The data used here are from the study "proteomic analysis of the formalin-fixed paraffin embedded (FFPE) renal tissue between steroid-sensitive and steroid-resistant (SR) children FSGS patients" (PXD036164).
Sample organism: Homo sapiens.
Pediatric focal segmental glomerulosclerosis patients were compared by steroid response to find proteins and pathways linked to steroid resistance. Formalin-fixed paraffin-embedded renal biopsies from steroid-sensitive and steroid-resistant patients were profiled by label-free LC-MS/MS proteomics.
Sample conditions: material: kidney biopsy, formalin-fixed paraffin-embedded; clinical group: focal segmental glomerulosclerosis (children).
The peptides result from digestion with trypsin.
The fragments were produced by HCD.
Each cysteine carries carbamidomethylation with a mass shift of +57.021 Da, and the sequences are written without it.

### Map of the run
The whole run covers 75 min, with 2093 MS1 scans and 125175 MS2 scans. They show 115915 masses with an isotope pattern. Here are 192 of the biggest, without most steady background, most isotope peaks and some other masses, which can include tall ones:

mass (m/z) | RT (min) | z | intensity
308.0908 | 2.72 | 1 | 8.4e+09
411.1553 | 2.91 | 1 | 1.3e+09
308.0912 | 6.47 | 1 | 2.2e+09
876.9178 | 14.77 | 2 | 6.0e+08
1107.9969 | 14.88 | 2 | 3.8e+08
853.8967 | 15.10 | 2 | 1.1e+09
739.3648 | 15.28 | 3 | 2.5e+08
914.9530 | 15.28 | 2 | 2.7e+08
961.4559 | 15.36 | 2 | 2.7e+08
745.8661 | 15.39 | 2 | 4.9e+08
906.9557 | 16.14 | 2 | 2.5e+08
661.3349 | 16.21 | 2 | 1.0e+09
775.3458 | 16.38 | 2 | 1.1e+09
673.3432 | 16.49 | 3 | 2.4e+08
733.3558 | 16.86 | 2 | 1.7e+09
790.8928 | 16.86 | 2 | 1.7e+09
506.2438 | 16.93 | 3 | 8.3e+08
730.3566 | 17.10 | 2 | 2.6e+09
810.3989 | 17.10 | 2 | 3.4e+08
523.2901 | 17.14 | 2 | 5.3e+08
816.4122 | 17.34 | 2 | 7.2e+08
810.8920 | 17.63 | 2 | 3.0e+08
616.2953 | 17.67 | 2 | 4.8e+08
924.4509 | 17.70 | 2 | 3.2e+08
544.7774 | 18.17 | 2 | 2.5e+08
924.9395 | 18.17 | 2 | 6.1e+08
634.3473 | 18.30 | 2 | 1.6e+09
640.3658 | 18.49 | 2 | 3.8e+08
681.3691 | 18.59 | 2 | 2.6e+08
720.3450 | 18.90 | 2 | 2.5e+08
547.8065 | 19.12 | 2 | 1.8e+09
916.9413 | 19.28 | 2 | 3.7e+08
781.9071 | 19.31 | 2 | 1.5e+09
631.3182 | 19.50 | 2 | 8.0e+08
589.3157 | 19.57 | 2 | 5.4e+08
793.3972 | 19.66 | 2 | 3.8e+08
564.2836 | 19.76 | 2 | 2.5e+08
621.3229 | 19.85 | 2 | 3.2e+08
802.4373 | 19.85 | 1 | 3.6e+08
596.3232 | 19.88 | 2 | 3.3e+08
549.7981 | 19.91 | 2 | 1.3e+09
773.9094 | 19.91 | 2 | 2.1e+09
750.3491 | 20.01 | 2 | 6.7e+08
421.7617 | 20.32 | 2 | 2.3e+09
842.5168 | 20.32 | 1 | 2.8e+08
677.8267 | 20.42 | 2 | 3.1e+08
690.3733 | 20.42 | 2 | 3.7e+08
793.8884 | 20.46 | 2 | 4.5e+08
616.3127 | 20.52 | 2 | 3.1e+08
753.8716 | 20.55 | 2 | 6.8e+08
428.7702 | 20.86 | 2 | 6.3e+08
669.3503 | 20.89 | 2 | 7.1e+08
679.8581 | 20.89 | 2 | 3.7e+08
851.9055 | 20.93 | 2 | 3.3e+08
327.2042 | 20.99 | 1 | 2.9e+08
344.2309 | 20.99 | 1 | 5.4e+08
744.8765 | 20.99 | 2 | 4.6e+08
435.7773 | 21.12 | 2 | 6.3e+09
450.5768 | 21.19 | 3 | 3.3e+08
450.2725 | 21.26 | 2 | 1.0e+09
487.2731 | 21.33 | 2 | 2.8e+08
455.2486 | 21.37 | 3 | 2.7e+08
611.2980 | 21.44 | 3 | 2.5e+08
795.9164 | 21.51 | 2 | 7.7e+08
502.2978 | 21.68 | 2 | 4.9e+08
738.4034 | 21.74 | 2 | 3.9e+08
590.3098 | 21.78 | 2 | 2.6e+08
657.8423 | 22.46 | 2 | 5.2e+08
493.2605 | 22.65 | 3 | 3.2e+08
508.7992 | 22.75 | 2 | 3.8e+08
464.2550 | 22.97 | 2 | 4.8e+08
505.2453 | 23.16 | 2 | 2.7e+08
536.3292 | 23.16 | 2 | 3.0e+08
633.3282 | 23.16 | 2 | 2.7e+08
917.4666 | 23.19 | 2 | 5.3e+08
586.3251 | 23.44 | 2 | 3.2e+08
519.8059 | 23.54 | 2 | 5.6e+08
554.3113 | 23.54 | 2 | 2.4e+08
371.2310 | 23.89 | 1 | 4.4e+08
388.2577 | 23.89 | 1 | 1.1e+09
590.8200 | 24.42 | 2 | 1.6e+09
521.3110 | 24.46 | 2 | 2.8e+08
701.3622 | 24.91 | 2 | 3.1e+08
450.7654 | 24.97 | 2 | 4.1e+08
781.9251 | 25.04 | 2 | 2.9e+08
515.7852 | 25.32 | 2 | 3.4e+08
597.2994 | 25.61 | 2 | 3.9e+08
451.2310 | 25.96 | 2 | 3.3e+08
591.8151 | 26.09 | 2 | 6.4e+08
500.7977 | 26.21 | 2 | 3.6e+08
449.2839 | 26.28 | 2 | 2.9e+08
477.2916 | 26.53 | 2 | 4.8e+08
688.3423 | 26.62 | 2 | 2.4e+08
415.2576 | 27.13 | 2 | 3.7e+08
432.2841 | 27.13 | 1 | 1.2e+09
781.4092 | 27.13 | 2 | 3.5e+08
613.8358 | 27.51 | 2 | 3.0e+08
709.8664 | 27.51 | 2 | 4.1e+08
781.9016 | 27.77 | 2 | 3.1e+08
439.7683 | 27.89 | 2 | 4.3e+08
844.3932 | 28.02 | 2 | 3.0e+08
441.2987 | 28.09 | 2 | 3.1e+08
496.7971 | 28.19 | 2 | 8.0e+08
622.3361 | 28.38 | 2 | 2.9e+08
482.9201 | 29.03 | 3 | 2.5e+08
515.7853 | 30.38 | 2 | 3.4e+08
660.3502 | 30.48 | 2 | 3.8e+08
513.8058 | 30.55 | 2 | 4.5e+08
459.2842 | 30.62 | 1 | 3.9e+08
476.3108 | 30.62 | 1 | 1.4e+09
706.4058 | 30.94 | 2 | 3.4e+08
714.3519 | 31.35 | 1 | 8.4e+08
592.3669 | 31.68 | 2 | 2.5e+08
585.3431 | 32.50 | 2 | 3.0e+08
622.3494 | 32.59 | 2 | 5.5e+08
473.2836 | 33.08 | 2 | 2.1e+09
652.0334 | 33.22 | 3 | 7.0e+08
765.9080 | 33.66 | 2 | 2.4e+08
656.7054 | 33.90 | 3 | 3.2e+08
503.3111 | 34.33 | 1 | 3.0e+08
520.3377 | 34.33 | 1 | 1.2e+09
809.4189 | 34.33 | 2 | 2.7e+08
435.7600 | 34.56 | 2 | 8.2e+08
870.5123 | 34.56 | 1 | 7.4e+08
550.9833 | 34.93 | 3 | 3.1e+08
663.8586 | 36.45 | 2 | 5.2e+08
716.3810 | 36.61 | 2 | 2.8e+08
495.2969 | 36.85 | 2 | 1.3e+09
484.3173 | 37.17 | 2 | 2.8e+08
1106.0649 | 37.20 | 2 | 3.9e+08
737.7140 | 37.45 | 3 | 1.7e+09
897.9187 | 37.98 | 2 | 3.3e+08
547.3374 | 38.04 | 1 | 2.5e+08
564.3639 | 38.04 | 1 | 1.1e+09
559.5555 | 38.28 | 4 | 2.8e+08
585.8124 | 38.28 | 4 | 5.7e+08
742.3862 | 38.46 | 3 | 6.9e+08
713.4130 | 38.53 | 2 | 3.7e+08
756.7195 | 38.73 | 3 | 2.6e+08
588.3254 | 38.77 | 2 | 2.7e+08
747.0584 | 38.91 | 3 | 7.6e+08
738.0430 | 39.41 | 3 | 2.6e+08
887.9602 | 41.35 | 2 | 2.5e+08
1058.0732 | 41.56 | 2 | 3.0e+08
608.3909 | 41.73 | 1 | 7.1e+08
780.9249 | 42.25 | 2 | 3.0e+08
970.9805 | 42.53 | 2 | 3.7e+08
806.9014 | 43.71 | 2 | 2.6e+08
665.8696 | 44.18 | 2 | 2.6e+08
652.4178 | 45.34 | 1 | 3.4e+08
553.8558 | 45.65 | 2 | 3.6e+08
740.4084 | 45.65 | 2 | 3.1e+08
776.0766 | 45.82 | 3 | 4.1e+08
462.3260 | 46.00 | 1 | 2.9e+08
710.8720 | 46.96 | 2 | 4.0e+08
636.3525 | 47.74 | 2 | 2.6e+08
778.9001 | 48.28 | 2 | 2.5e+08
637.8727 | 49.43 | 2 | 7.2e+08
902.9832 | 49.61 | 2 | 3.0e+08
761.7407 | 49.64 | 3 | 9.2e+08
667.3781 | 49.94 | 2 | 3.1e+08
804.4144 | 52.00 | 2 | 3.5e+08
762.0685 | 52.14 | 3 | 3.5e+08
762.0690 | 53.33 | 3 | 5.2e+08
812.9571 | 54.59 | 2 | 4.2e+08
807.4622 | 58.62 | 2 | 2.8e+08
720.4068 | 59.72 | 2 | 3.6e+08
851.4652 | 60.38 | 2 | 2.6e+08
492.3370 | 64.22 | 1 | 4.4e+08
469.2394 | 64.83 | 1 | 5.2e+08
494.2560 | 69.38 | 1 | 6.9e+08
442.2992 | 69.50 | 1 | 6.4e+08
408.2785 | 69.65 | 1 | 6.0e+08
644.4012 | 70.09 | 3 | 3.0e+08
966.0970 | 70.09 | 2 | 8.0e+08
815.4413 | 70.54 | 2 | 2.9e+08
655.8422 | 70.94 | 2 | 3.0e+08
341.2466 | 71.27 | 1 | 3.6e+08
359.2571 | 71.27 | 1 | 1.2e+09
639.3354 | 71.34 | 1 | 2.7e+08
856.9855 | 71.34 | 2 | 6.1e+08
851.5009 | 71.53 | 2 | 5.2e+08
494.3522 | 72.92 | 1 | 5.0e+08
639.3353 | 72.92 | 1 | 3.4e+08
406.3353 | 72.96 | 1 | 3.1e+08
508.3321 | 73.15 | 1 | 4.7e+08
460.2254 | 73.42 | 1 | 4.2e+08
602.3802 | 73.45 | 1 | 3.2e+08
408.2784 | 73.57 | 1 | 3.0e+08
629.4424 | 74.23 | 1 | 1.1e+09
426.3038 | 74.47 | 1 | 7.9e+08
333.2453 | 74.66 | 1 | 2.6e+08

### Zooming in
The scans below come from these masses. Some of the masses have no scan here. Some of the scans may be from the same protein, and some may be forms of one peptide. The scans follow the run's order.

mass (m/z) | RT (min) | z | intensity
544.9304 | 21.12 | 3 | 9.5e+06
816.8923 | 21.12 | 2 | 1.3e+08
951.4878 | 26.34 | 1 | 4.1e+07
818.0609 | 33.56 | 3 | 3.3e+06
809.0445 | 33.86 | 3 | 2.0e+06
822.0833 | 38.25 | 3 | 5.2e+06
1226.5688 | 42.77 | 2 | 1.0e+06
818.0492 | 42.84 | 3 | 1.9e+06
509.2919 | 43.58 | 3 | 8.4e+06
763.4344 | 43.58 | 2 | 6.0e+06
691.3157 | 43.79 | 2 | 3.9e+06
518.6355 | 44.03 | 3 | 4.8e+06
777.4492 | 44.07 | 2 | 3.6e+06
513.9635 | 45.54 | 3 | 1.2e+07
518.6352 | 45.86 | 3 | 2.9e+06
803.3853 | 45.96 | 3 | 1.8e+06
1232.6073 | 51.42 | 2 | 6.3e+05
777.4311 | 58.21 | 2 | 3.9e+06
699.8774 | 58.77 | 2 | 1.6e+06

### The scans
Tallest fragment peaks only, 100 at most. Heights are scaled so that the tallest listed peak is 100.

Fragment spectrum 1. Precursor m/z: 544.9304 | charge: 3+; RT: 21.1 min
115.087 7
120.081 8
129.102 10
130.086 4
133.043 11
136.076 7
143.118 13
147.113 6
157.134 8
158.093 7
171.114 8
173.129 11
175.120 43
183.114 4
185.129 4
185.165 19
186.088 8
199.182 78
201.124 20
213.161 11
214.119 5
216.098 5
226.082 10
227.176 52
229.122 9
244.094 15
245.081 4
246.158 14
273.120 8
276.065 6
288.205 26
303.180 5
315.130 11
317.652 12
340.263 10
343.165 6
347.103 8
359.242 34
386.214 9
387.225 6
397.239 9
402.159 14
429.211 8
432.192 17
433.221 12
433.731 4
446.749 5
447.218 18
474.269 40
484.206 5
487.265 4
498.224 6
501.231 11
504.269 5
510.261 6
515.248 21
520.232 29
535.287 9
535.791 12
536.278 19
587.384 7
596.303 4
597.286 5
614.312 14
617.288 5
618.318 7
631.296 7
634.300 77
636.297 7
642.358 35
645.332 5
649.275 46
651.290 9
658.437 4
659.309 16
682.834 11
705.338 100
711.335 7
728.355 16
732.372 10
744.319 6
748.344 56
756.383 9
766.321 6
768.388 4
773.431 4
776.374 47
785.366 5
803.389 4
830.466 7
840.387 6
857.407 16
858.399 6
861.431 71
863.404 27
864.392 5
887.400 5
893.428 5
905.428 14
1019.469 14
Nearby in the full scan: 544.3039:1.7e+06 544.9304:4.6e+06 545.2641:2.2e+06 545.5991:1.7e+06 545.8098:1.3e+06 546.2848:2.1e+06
Assigned peaks:
mz,ion
175.12,y1
246.16,y2
359.24,y3
474.27,y4
634.30,y5
317.65,y5^2
705.34,y6
776.37,y7
905.43,y8
1019.47,y9
201.12,b2
515.25,b5
614.31,b6
728.36,b7
857.41,b8
158.09,y1-NH3
229.12,y4-NH3^2
887.40,y8-H2O
501.23,y9-H2O^2
183.11,b2-H2O
498.22,b5-NH3
596.30,b6-H2O
597.29,b6-NH3
711.34,b7-NH3
840.39,b8-NH3
173.13,a2
273.12,SGQ internal
315.13,GQE internal
343.17,EVN internal
347.10,ACD internal
133.04,imm C(cam)
Candidate peptides:
1. ISGQEVNEAACDIAR, 99%
Source protein: Betaine--homocysteine S-methyltransferase 1 (BHMT, Q93088)

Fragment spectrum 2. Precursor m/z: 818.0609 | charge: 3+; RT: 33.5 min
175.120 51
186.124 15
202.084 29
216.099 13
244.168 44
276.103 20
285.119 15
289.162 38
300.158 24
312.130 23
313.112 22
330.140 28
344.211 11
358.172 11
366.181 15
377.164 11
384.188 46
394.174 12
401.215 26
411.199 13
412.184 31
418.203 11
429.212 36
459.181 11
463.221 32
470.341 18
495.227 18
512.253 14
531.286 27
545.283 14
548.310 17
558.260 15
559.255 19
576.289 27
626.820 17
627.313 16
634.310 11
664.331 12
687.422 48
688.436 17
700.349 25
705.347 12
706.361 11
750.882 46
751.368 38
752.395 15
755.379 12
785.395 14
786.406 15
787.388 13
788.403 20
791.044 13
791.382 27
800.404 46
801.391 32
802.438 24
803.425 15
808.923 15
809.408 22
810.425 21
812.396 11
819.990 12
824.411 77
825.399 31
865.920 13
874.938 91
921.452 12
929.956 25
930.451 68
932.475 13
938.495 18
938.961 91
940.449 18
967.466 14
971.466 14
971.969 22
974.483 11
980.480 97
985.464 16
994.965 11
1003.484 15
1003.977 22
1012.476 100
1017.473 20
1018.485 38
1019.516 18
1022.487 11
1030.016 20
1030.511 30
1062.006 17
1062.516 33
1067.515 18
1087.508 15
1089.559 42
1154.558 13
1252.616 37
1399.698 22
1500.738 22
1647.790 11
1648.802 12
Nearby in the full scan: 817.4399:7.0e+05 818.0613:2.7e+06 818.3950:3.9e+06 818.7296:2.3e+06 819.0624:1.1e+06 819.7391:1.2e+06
Assigned peaks:
mz,ion
175.12,y1
289.16,y2
418.20,y3
531.29,y4
687.42,y5
344.21,y5^2
802.44,y6
1089.56,y9
545.28,y9^2
1252.62,y10
626.82,y10^2
1399.70,y11
700.35,y11^2
1500.74,y12
750.88,y12^2
1647.79,y13
824.41,y13^2
874.94,y14^2
938.96,y15^2
1012.48,y16^2
1062.01,y17^2
216.10,b3
330.14,b4
429.21,b5
865.92,y14-H2O^2
929.96,y15-H2O^2
930.45,y15-NH3^2
980.48,y16-CH4SO^2
1003.48,y16-H2O^2
1003.98,y16-NH3^2
1030.02,y17-CH4SO^2
312.13,b4-H2O
313.11,b4-NH3
411.20,b5-H2O
412.18,b5-NH3
401.22,a5
202.08,SN internal
276.10,M(ox)Q internal
358.17,GSNV internal
559.26,FTFY internal
1030.51,y17-CH4SO^2 iso1
1062.52,y17^2 iso1
1648.80,y13 iso1
Candidate peptides:
1. AGSNVM(ox)QTFTFYASEDK(me2)LENR, 90%
Source protein: Betaine--homocysteine S-methyltransferase 1 (BHMT, Q93088)

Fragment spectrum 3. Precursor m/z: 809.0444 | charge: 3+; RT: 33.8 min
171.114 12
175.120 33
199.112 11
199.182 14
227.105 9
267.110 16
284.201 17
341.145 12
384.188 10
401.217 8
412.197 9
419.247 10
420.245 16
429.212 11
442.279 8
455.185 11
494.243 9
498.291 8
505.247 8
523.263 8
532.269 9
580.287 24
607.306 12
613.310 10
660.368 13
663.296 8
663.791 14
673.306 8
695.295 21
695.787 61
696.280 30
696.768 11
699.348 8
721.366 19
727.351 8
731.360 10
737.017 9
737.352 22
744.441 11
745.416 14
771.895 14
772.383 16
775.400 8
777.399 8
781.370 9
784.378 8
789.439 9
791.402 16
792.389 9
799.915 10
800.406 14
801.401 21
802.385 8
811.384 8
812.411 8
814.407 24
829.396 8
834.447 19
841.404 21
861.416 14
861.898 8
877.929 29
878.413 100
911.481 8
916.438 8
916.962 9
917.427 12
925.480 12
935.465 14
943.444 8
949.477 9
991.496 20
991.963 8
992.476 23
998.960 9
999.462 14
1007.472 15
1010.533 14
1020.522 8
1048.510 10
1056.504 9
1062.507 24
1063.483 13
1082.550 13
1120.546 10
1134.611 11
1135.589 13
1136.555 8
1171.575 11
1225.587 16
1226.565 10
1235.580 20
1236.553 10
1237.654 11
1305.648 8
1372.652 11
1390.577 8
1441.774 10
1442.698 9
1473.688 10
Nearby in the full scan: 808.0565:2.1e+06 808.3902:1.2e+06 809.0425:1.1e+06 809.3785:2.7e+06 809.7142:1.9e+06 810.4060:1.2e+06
Relative to scan 2, this peptide measures about 27.05 Da lighter. Recurring here: scan 2's b5 and y1. Moved by the same mass: scan 2's y5 to 660.37, y6 to 775.40, y9 to 1062.51, y10 to 1225.59, y11 to 1372.65.
Assigned peaks:
mz,ion
175.12,y1
532.27,y4
660.37,y5
775.40,y6
991.50,y8
1062.51,y9
1225.59,y10
1372.65,y11
1473.69,y12
737.35,y12^2
861.42,y14^2
998.96,y16^2
1048.51,y17^2
429.21,b5
802.39,y13-NH3^2
916.44,y15-H2O^2
401.22,a5
999.46,y16^2 iso1
Candidate peptides:
1. AGSNVM(ox)QTFTFYASEDKLEN(deam)R, 85%
2. anything else, 15%
Source protein: Betaine--homocysteine S-methyltransferase 1 (BHMT, Q93088)

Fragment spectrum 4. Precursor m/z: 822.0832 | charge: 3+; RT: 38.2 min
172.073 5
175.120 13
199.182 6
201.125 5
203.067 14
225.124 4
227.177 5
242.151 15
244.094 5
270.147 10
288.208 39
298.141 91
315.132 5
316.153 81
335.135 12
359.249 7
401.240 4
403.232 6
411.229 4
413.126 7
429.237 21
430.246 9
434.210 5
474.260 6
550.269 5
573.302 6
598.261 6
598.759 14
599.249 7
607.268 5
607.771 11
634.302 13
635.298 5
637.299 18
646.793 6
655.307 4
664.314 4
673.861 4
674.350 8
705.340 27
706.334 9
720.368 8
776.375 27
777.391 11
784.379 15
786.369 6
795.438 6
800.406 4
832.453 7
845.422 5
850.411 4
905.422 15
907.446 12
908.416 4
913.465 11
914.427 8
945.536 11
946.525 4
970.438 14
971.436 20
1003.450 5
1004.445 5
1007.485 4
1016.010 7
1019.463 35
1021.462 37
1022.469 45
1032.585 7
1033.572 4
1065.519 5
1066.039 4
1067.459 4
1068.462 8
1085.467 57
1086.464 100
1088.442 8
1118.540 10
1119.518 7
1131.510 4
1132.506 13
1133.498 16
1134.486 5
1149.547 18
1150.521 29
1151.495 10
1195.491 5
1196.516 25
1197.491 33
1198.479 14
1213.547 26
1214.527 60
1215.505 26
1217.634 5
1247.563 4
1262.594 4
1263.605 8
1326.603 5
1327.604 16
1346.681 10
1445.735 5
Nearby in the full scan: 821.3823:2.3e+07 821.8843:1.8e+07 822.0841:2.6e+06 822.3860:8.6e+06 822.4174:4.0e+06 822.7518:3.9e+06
Relative to scan 1, this peptide measures about 831.46 Da heavier. The peaks in common include that scan's y1, y4, y5, y6, y7, y8 and y9. Moved by the same mass: scan 1's b2 to 1032.59 (b9 here), b5 to 1346.68 (b12 here).
Assigned peaks:
mz,ion
175.12,y1
474.26,y4
634.30,y5
705.34,y6
776.38,y7
905.42,y8
1019.46,y9
1118.54,y10
1247.56,y11
1016.01,y18^2
172.07,b2
335.14,b3
434.21,b4
832.45,b7
945.54,b8
1032.59,b9
1217.63,b11
1346.68,b12
673.86,b12^2
1445.74,b13
1007.49,y18-NH3^2
907.45,b17-NH3^2
Candidate peptides:
1. GNYVLEK(me2)ISGQEVNEAACDIAR, 85%
2. anything else, 15%
Source protein: Betaine--homocysteine S-methyltransferase 1 (BHMT, Q93088)

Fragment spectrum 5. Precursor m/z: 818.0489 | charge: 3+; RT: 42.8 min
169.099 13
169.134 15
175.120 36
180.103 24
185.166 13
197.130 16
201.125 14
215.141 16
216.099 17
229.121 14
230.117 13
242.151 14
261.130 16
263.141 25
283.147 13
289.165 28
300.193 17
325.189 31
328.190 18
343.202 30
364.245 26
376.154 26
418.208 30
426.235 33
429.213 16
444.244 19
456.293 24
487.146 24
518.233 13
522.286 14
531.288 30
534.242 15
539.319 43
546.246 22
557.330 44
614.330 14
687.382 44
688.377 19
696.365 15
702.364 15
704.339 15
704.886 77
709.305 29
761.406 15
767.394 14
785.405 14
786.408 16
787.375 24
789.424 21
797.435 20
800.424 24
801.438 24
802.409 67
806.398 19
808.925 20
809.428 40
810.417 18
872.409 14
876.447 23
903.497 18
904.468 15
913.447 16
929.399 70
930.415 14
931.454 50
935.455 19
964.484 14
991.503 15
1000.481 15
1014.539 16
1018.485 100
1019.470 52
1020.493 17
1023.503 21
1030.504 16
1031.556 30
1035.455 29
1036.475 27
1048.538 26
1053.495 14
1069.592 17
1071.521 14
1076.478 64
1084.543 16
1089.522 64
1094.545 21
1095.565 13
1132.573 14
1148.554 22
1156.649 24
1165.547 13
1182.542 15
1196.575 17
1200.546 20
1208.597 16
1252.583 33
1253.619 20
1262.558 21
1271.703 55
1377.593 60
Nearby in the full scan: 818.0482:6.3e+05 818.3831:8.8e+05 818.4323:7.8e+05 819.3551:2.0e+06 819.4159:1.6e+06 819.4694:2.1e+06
Same precursor as scan 2, but 9 min later. A modification may sit on another residue here, which would move the fragments between the two sites. Recurring here: scan 2's b3, b5, y1, y2, y3 and y4.
Assigned peaks:
mz,ion
175.12,y1
289.17,y2
418.21,y3
531.29,y4
687.38,y5
802.41,y6
931.45,y7
1018.49,y8
1089.52,y9
1252.58,y10
216.10,b3
429.21,b5
1200.55,b11
913.45,y7-H2O
1000.48,y8-H2O
1071.52,y9-H2O
1053.50,y17-NH3^2
1035.46,b10-H2O
1182.54,b11-H2O
Candidate peptides:
1. AGSNVM(ox)QTFTFYASEDK(fo)LENR, 90%
Source protein: Betaine--homocysteine S-methyltransferase 1 (BHMT, Q93088)

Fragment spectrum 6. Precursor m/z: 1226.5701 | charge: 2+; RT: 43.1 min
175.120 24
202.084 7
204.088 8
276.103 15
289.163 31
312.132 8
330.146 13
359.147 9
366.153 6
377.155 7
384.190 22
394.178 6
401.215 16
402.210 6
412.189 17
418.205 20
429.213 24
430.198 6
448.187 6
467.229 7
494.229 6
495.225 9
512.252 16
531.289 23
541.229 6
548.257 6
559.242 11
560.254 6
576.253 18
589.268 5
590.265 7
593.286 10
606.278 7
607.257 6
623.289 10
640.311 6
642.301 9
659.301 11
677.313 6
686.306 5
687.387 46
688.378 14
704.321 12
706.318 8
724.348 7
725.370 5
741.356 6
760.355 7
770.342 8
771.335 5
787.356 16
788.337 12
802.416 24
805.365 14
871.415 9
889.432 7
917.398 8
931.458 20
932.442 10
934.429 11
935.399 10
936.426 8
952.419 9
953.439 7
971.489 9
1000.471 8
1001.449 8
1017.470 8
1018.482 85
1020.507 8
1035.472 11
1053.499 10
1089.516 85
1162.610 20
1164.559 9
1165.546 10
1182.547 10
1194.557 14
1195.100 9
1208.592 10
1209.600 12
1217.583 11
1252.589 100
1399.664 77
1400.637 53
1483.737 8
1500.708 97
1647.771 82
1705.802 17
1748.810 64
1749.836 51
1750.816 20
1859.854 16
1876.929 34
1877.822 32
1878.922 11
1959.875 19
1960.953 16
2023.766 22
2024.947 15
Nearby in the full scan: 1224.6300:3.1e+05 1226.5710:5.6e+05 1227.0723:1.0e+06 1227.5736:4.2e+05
The same neutral mass as scan 5, in a different charge state and at about the same time. The peaks in common include that scan's y3, y4, y5, y6, y7, y8, y9 and y10.
Assigned peaks:
mz,ion
175.12,y1
289.16,y2
418.21,y3
531.29,y4
687.39,y5
802.42,y6
931.46,y7
1018.48,y8
1089.52,y9
1252.59,y10
1399.66,y11
1500.71,y12
1647.77,y13
1748.81,y14
330.15,b4
429.21,b5
576.25,b6
704.32,b7
805.37,b8
952.42,b9
1000.47,y8-H2O
1001.45,y8-NH3
1859.85,y15-NH3
1053.50,y17-NH3^2
312.13,b4-H2O
412.19,b5-NH3
512.25,b6-CH4SO
640.31,b7-CH4SO
686.31,b7-H2O
741.36,b8-CH4SO
787.36,b8-H2O
788.34,b8-NH3
934.43,b9-H2O
935.40,b9-NH3
1035.47,b10-H2O
1182.55,b11-H2O
401.22,a5
548.26,a6
1217.58,precursor-H2O^2
202.08,SN internal
276.10,M(ox)Q internal
448.19,SNVM(ox) internal
Candidate peptides:
1. AGSNVM(ox)QTFTFYASEDK(fo)LENR, 90%
Source protein: Betaine--homocysteine S-methyltransferase 1 (BHMT, Q93088)

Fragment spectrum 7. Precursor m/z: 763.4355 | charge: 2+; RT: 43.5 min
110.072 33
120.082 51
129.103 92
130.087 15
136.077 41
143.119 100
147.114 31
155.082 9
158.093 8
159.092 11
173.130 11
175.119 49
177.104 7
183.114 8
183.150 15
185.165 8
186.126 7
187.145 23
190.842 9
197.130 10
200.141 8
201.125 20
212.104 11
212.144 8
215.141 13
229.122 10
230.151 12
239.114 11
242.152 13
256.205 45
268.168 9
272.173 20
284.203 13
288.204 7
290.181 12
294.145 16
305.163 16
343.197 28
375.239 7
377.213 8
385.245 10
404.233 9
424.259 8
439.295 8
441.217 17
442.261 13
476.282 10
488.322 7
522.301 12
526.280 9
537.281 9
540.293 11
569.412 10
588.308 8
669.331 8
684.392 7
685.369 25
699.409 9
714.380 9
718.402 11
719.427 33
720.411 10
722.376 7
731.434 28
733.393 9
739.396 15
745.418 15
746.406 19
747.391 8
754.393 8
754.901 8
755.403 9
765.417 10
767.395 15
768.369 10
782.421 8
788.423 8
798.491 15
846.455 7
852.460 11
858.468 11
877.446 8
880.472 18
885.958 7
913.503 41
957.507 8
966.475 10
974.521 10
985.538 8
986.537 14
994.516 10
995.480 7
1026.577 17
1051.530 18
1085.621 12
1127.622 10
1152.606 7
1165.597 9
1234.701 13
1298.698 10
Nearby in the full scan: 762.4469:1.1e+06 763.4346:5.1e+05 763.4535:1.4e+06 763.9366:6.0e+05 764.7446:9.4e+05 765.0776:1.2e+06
Assigned peaks:
mz,ion
147.11,y1
294.15,y2
441.22,y3
540.29,y4
669.33,y5
782.42,y6
1298.70,y10
375.24,b3
488.32,b4
1085.62,b9
129.10,y1-H2O
130.09,y1-NH3
230.15,y2-CH4SO
731.43,precursor-CH4SO^2
754.90,precursor-NH3^2
120.08,imm F
755.40,precursor-NH3^2 iso1
Candidate peptides:
1. KVFLQQLEVFM(ox)K, 90%
Source protein: Betaine--homocysteine S-methyltransferase 1 (BHMT, Q93088)

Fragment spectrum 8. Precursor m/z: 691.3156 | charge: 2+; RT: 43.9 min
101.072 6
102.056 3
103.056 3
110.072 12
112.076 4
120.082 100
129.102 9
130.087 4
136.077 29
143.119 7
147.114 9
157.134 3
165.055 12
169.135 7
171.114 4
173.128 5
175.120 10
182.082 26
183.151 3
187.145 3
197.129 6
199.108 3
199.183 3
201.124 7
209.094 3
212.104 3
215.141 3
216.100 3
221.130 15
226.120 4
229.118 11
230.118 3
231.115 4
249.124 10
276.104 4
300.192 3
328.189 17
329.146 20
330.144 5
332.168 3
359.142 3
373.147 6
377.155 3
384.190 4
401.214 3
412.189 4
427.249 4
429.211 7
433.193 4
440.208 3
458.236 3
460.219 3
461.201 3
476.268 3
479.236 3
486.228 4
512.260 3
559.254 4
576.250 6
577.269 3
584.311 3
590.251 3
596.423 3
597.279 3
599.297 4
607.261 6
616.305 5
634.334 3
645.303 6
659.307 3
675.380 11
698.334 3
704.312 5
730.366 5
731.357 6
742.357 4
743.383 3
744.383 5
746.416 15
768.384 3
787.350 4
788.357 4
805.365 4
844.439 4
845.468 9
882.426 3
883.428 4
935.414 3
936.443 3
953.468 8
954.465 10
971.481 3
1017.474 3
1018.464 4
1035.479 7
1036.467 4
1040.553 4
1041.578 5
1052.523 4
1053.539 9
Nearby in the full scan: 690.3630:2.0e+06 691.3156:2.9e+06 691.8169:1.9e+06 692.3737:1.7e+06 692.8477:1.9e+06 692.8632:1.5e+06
Against scan 6, the neutral mass is about 1070.51 Da lighter. The peaks in common include that scan's b4, b5, b6, b7 and b8. Shifted by that mass: that scan's y10 to 182.08 (y1 here), y13 to 577.27 (y4 here).
Assigned peaks:
mz,ion
182.08,y1
329.15,y2
577.27,y4
216.10,b3
330.14,b4
429.21,b5
576.25,b6
704.31,b7
805.37,b8
559.25,y4-H2O
788.36,y6-H2O
935.41,y7-H2O
412.19,b5-NH3
787.35,b8-H2O
1035.48,b10-H2O
1036.47,b10-NH3
101.07,a2
359.14,M(ox)QT-H2O internal
377.16,M(ox)QT internal
120.08,imm F
136.08,imm Y
Candidate peptides:
1. AGSNVM(ox)QTFTFY, 99%
Source protein: Betaine--homocysteine S-methyltransferase 1 (BHMT, Q93088)

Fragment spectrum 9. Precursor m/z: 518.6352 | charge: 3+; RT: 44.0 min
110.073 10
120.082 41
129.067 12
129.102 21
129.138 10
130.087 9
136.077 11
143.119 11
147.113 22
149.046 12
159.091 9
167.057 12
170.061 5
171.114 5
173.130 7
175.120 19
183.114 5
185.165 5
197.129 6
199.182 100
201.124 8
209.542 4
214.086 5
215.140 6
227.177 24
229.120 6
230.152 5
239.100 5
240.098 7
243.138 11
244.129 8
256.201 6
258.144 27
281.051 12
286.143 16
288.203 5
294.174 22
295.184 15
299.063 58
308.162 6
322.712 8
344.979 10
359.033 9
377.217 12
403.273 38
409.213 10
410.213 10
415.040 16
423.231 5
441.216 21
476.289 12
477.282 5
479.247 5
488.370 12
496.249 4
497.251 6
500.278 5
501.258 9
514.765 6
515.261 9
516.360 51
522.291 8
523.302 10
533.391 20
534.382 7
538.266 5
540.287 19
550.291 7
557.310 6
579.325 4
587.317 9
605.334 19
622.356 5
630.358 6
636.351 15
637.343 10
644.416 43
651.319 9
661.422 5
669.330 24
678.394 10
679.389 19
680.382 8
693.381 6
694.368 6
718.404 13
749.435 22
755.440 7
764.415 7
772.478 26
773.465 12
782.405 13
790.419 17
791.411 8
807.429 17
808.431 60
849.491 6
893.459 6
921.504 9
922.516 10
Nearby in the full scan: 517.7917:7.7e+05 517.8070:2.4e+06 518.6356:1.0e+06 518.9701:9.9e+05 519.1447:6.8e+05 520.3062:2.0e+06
Compared with scan 7, the neutral mass is about 28.03 Da heavier. Recurring here: that scan's y1, y3, y4, y5 and y6. Shifted by that mass: scan 7's b3 to 403.27, b4 to 516.36.
Assigned peaks:
mz,ion
147.11,y1
441.22,y3
540.29,y4
669.33,y5
782.41,y6
256.20,b2
403.27,b3
516.36,b4
644.42,b5
322.71,b5^2
772.48,b6
129.10,y1-H2O
130.09,y1-NH3
230.15,y2-CH4SO
377.22,y3-CH4SO
476.29,y4-CH4SO
605.33,y5-CH4SO
651.32,y5-H2O
764.42,y6-H2O
893.46,y7-NH3
755.44,b6-NH3
622.36,b10-NH3^2
129.14,a1
120.08,imm F
Candidate peptides:
1. K(me2)VFLQQLEVFM(ox)K, 80%
2. anything else, 20%
Source protein: Betaine--homocysteine S-methyltransferase 1 (BHMT, Q93088), if the peptide is right

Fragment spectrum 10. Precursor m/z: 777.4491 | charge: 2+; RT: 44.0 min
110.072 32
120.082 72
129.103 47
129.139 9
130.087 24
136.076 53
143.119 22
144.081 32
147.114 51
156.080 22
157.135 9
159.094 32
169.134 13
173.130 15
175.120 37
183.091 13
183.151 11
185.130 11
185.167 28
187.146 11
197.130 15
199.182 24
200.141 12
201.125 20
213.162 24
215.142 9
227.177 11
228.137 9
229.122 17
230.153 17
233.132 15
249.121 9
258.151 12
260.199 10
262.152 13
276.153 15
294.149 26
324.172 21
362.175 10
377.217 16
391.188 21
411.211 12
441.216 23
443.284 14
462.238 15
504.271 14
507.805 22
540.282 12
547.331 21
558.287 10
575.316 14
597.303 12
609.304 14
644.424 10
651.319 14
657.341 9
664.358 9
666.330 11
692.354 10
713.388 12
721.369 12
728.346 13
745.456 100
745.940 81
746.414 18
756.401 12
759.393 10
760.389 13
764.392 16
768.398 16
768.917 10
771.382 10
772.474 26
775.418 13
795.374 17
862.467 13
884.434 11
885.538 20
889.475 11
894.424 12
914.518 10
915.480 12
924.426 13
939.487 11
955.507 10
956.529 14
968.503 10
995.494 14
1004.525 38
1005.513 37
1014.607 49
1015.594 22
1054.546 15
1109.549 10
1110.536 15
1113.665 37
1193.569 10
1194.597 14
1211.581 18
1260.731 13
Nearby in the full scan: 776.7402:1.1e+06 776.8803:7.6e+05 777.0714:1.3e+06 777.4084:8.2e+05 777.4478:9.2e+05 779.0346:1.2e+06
Compared with scan 7, the neutral mass is about 28.03 Da heavier. Shared peaks include that scan's y1, y2, y3 and y4. Shifted by that mass: that scan's b9 to 1113.67.
Assigned peaks:
mz,ion
147.11,y1
294.15,y2
441.22,y3
540.28,y4
157.14,b1
644.42,b5
772.47,b6
885.54,b7
443.28,b7^2
1014.61,b8
507.81,b8^2
1113.67,b9
1260.73,b10
129.10,y1-H2O
130.09,y1-NH3
230.15,y2-CH4SO
377.22,y3-CH4SO
651.32,y5-H2O
764.39,y6-H2O
129.14,a1
768.92,precursor-NH3^2
120.08,imm F
Candidate peptides:
1. (me2)-KVFLQQLEVFM(ox)K, 75%
2. K(me2)VFLQQLEVFM(ox)K, 15%
3. anything else, 10%
These differ only in where the modification sits.
Source protein: Betaine--homocysteine S-methyltransferase 1 (BHMT, Q93088)

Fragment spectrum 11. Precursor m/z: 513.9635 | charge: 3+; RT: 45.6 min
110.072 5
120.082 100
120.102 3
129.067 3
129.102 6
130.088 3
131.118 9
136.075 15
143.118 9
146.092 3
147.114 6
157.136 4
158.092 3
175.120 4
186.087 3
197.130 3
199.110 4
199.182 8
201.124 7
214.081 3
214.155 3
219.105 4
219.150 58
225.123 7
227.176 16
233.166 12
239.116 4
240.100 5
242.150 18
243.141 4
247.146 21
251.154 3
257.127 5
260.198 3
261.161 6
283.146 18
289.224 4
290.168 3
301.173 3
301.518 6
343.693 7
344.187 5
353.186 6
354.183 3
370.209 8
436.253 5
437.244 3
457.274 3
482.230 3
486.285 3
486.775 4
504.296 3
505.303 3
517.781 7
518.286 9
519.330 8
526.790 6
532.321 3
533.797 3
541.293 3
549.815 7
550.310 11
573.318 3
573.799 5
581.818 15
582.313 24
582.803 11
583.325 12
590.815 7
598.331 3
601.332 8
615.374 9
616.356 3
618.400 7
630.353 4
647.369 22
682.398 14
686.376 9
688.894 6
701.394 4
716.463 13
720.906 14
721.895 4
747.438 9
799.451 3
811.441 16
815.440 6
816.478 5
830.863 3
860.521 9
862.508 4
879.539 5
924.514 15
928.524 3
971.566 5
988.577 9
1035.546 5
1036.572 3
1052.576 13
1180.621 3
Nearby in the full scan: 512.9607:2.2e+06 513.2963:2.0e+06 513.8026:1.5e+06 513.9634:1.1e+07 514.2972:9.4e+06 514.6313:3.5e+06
Assigned peaks:
mz,ion
147.11,y1
289.22,y2
436.25,y3
583.33,y4
682.40,y5
811.44,y6
924.51,y7
1052.58,y8
526.79,y8^2
1180.62,y9
590.82,y9^2
647.37,y10^2
720.91,y11^2
247.15,b2
616.36,b5
129.10,y1-H2O
130.09,y1-NH3
519.33,y4-CH4SO
618.40,y5-CH4SO
747.44,y6-CH4SO
860.52,y7-CH4SO
988.58,y8-CH4SO
1035.55,y8-NH3
517.78,y8-H2O^2
518.29,y8-NH3^2
581.82,y9-H2O^2
582.31,y9-NH3^2
598.33,b5-H2O
219.15,a2
214.16,LQ-CO internal
233.17,FL-CO internal
242.15,LQ internal
257.13,QQ internal
261.16,FL internal
370.21,LQQ internal
120.08,imm F
Candidate peptides:
1. VFLQQLEVFM(ox)K(me)K, 90%
Source protein: Betaine--homocysteine S-methyltransferase 1 (BHMT, Q93088)

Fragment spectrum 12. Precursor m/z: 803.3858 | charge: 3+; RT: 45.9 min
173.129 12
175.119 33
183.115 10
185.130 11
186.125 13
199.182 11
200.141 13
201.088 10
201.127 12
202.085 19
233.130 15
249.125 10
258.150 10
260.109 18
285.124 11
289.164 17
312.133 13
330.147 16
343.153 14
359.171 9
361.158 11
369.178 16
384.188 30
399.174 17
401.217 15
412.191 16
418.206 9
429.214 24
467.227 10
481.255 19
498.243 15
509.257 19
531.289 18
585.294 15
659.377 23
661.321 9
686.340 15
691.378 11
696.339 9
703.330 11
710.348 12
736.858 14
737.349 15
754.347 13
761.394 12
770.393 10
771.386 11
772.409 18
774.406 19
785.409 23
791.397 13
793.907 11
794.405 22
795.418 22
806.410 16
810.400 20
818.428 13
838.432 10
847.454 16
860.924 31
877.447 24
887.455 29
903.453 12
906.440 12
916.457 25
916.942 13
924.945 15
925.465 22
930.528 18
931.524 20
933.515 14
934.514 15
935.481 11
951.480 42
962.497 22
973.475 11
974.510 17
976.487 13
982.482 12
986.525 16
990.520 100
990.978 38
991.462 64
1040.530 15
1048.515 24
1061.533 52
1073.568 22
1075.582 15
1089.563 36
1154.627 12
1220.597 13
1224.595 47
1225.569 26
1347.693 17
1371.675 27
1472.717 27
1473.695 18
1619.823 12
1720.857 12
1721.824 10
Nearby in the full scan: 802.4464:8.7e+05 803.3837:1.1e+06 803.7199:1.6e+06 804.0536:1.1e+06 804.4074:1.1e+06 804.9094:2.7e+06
Compared with scan 5, this peptide measures about 43.99 Da lighter. Shared peaks include scan 5's b5, y1, y2, y3 and y4.
Assigned peaks:
mz,ion
175.12,y1
289.16,y2
418.21,y3
531.29,y4
659.38,y5
774.41,y6
903.45,y7
1061.53,y9
1224.60,y10
1371.68,y11
686.34,y11^2
1472.72,y12
736.86,y12^2
810.40,y13^2
1720.86,y14
860.92,y14^2
924.95,y15^2
330.15,b4
429.21,b5
973.48,y8-NH3
312.13,b4-H2O
412.19,b5-NH3
401.22,a5
361.16,MQT internal
Candidate peptides:
1. AGSNVMQTFTFYASEDKLENR, 99%
Source protein: Betaine--homocysteine S-methyltransferase 1 (BHMT, Q93088)

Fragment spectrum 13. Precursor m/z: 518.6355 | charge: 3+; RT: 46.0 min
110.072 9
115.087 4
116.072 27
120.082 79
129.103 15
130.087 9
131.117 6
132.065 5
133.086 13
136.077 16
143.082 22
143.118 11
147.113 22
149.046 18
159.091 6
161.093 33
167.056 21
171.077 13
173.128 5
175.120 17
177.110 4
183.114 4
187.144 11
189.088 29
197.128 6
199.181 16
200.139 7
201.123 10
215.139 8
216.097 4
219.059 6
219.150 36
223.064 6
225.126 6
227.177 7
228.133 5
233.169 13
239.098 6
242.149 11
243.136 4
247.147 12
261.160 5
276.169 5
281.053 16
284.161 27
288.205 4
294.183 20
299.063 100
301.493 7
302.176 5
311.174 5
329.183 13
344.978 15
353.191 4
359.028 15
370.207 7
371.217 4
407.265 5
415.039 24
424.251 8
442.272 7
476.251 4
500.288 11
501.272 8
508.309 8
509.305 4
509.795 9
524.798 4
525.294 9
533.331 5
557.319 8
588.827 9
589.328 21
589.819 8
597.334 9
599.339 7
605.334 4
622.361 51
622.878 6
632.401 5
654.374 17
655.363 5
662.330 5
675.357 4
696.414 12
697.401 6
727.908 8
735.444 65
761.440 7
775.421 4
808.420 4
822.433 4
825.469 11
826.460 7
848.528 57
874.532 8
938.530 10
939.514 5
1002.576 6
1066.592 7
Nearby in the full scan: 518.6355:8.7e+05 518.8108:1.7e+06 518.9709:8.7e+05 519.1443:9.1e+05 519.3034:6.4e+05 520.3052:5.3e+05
Compared with scan 11, this peptide measures about 14.02 Da heavier. The peaks in common include that scan's b2 and y1. Moved by the same mass: that scan's y4 to 597.33, y5 to 696.41, y6 to 825.47, y7 to 938.53, y8 to 1066.59.
Assigned peaks:
mz,ion
147.11,y1
597.33,y4
696.41,y5
825.47,y6
938.53,y7
1066.59,y8
654.37,y10^2
727.91,y11^2
247.15,b2
129.10,y1-H2O
130.09,y1-NH3
808.42,y6-NH3
524.80,y8-H2O^2
525.29,y8-NH3^2
588.83,y9-H2O^2
589.33,y9-NH3^2
939.51,b8-H2O
219.15,a2
370.21,LQQ internal
120.08,imm F
Candidate peptides:
1. VFLQQLEVFM(ox)K(me2)K, 85%
2. anything else, 15%
Source protein: Betaine--homocysteine S-methyltransferase 1 (BHMT, Q93088)

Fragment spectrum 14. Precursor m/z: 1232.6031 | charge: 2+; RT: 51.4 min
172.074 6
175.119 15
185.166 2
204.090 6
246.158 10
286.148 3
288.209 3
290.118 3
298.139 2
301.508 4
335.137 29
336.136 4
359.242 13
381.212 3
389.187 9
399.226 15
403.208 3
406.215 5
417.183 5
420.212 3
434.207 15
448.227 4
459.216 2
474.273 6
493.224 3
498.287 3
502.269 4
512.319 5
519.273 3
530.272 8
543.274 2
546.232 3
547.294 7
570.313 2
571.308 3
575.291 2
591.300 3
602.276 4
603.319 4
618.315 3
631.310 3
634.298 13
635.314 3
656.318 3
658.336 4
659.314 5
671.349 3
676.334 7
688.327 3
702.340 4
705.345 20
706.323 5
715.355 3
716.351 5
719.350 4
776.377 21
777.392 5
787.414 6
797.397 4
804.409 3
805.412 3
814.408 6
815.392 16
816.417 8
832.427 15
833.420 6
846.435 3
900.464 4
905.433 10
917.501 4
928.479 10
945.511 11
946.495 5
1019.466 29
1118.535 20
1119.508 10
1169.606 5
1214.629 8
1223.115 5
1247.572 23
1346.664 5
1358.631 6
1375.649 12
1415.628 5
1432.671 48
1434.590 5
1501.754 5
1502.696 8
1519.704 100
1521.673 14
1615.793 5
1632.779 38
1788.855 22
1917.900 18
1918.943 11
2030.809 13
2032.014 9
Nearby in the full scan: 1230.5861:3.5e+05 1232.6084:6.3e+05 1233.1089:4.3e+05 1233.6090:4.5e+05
The same neutral mass as scan 4, at another charge, but 13 min later. A modification may sit on another residue here, which would move the fragments between the two sites. The peaks in common include that scan's y4, y5, y6, y7, y8, y9, y10 and y11.
Assigned peaks:
mz,ion
175.12,y1
246.16,y2
359.24,y3
474.27,y4
634.30,y5
705.35,y6
776.38,y7
905.43,y8
1019.47,y9
1118.54,y10
1247.57,y11
1375.65,y12
688.33,y12^2
1432.67,y13
1519.70,y14
1632.78,y15
1788.86,y16
1917.90,y17
172.07,b2
335.14,b3
434.21,b4
547.29,b5
676.33,b6
832.43,b7
945.51,b8
1346.66,b12
1358.63,y12-NH3
1415.63,y13-NH3
1502.70,y14-NH3
417.18,b4-NH3
530.27,b5-NH3
658.34,b6-H2O
659.31,b6-NH3
814.41,b7-H2O
815.39,b7-NH3
928.48,b8-NH3
406.22,a4
399.23,LEK(fo) internal
Candidate peptides:
1. GNYVLEK(fo)ISGQEVNEAACDIAR, 90%
Source protein: Betaine--homocysteine S-methyltransferase 1 (BHMT, Q93088)

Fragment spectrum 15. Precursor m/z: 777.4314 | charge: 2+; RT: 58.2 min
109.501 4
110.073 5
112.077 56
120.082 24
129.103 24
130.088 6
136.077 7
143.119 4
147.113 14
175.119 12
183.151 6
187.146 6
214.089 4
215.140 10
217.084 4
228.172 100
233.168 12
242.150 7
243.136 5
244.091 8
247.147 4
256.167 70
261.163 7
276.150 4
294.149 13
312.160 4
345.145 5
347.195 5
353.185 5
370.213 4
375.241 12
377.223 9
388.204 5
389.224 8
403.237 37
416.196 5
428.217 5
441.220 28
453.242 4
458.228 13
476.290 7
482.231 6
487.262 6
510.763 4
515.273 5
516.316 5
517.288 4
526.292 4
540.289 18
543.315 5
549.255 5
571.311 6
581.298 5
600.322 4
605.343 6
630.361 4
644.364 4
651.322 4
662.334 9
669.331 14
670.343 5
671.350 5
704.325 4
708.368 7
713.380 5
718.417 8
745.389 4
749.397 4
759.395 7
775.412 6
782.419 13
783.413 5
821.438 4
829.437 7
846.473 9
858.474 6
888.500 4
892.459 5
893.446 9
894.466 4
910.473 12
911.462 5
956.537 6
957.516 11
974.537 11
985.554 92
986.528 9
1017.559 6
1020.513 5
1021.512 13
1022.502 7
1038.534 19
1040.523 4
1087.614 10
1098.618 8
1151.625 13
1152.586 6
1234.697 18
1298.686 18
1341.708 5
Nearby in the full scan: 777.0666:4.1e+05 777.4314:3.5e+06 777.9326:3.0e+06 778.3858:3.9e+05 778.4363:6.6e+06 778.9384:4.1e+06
Compared with scan 7, the neutral mass is about 27.99 Da heavier. Recurring here: scan 7's y1, y2, y3, y4, y5, y6 and y10. Moved by the same mass: scan 7's b3 to 403.24, b4 to 516.32.
Assigned peaks:
mz,ion
147.11,y1
294.15,y2
441.22,y3
540.29,y4
669.33,y5
782.42,y6
910.47,y7
1038.53,y8
1151.63,y9
1298.69,y10
256.17,b2
403.24,b3
516.32,b4
130.09,y1-NH3
377.22,y3-CH4SO
476.29,y4-CH4SO
651.32,y5-H2O
718.42,y6-CH4SO
846.47,y7-CH4SO
892.46,y7-H2O
893.45,y7-NH3
974.54,y8-CH4SO
1020.51,y8-H2O
1021.51,y8-NH3
510.76,y8-H2O^2
1087.61,y9-CH4SO
1234.70,y10-CH4SO
129.10,a1
228.17,a2
375.24,a3
215.14,LE-CO internal
233.17,FL-CO internal
242.15,LQ internal
243.14,LE internal
247.15,VF internal
261.16,FL internal
370.21,LQQ internal
120.08,imm F
Candidate peptides:
1. K(fo)VFLQQLEVFM(ox)K, 90%
Source protein: Betaine--homocysteine S-methyltransferase 1 (BHMT, Q93088)

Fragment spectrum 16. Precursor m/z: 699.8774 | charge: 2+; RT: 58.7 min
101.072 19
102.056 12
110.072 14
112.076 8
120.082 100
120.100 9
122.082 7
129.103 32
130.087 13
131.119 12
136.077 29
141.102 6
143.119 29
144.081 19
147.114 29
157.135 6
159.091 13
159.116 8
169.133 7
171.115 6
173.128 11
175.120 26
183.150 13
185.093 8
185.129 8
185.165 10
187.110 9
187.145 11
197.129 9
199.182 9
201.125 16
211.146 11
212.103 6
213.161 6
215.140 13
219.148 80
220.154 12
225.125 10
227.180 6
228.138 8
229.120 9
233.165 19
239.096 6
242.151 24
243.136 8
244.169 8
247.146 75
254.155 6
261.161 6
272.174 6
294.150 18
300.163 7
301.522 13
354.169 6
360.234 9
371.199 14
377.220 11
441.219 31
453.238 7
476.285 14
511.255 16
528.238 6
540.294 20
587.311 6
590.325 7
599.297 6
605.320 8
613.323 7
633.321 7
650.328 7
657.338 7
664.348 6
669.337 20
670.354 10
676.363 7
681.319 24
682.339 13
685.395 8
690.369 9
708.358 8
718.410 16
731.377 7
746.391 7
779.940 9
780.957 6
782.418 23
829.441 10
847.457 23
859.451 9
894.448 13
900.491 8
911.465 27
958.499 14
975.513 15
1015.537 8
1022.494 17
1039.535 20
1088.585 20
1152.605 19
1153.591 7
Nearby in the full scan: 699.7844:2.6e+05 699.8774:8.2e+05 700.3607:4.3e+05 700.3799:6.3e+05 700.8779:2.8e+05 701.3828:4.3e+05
Compared with scan 7, this peptide measures about 127.12 Da lighter. Shared peaks include that scan's y1, y2, y3, y4, y5 and y6.
Assigned peaks:
mz,ion
147.11,y1
294.15,y2
441.22,y3
540.29,y4
669.34,y5
782.42,y6
911.47,y7
1039.54,y8
1152.61,y9
650.33,y10^2
247.15,b2
360.23,b3
859.45,b7
129.10,y1-H2O
130.09,y1-NH3
377.22,y3-CH4SO
847.46,y7-CH4SO
894.45,y7-NH3
1022.49,y8-NH3
511.26,y8-H2O^2
1088.59,b9-NH3
219.15,a2
101.07,imm Q
102.06,imm E
120.08,imm F
220.15,a2 iso1
Candidate peptides:
1. VFLQQ(deam)LEVFM(ox)K, 98%
Source protein: Betaine--homocysteine S-methyltransferase 1 (BHMT, Q93088)

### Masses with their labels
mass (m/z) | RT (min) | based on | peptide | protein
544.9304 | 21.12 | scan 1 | ISGQEVNEAACDIAR | BHMT
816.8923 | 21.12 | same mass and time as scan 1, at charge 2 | ISGQEVNEAACDIAR | BHMT
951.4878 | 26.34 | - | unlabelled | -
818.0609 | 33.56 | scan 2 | AGSNVM(ox)QTFTFYASEDK(me2)LENR | BHMT
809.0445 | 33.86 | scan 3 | AGSNVM(ox)QTFTFYASEDKLEN(deam)R | BHMT
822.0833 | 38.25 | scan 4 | GNYVLEK(me2)ISGQEVNEAACDIAR | BHMT
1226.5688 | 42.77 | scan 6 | AGSNVM(ox)QTFTFYASEDK(fo)LENR | BHMT
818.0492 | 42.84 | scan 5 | AGSNVM(ox)QTFTFYASEDK(fo)LENR | BHMT
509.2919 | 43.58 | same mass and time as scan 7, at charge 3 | KVFLQQLEVFM(ox)K | BHMT
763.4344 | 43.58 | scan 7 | KVFLQQLEVFM(ox)K | BHMT
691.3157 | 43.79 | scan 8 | AGSNVM(ox)QTFTFY | BHMT
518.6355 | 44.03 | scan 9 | K(me2)VFLQQLEVFM(ox)K (uncertain) | BHMT, if the peptide is right
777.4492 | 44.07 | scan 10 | (me2)-KVFLQQLEVFM(ox)K (site uncertain) | BHMT
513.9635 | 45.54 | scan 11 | VFLQQLEVFM(ox)K(me)K | BHMT
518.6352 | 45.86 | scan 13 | VFLQQLEVFM(ox)K(me2)K | BHMT
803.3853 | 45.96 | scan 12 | AGSNVMQTFTFYASEDKLENR | BHMT
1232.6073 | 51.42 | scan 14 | GNYVLEK(fo)ISGQEVNEAACDIAR | BHMT
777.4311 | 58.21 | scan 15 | K(fo)VFLQQLEVFM(ox)K | BHMT
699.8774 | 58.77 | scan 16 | VFLQQ(deam)LEVFM(ox)K | BHMT

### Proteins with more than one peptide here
- Scans 1, 2, 3, 4, 5, 6, 7, 8, 10, 11, 12, 13, 14, 15 and 16: 7 peptides of Betaine--homocysteine S-methyltransferase 1 (BHMT, Q93088). These scans cover residues 66-108 and 139-151 of its 406 residues. Scan 9 may belong here too.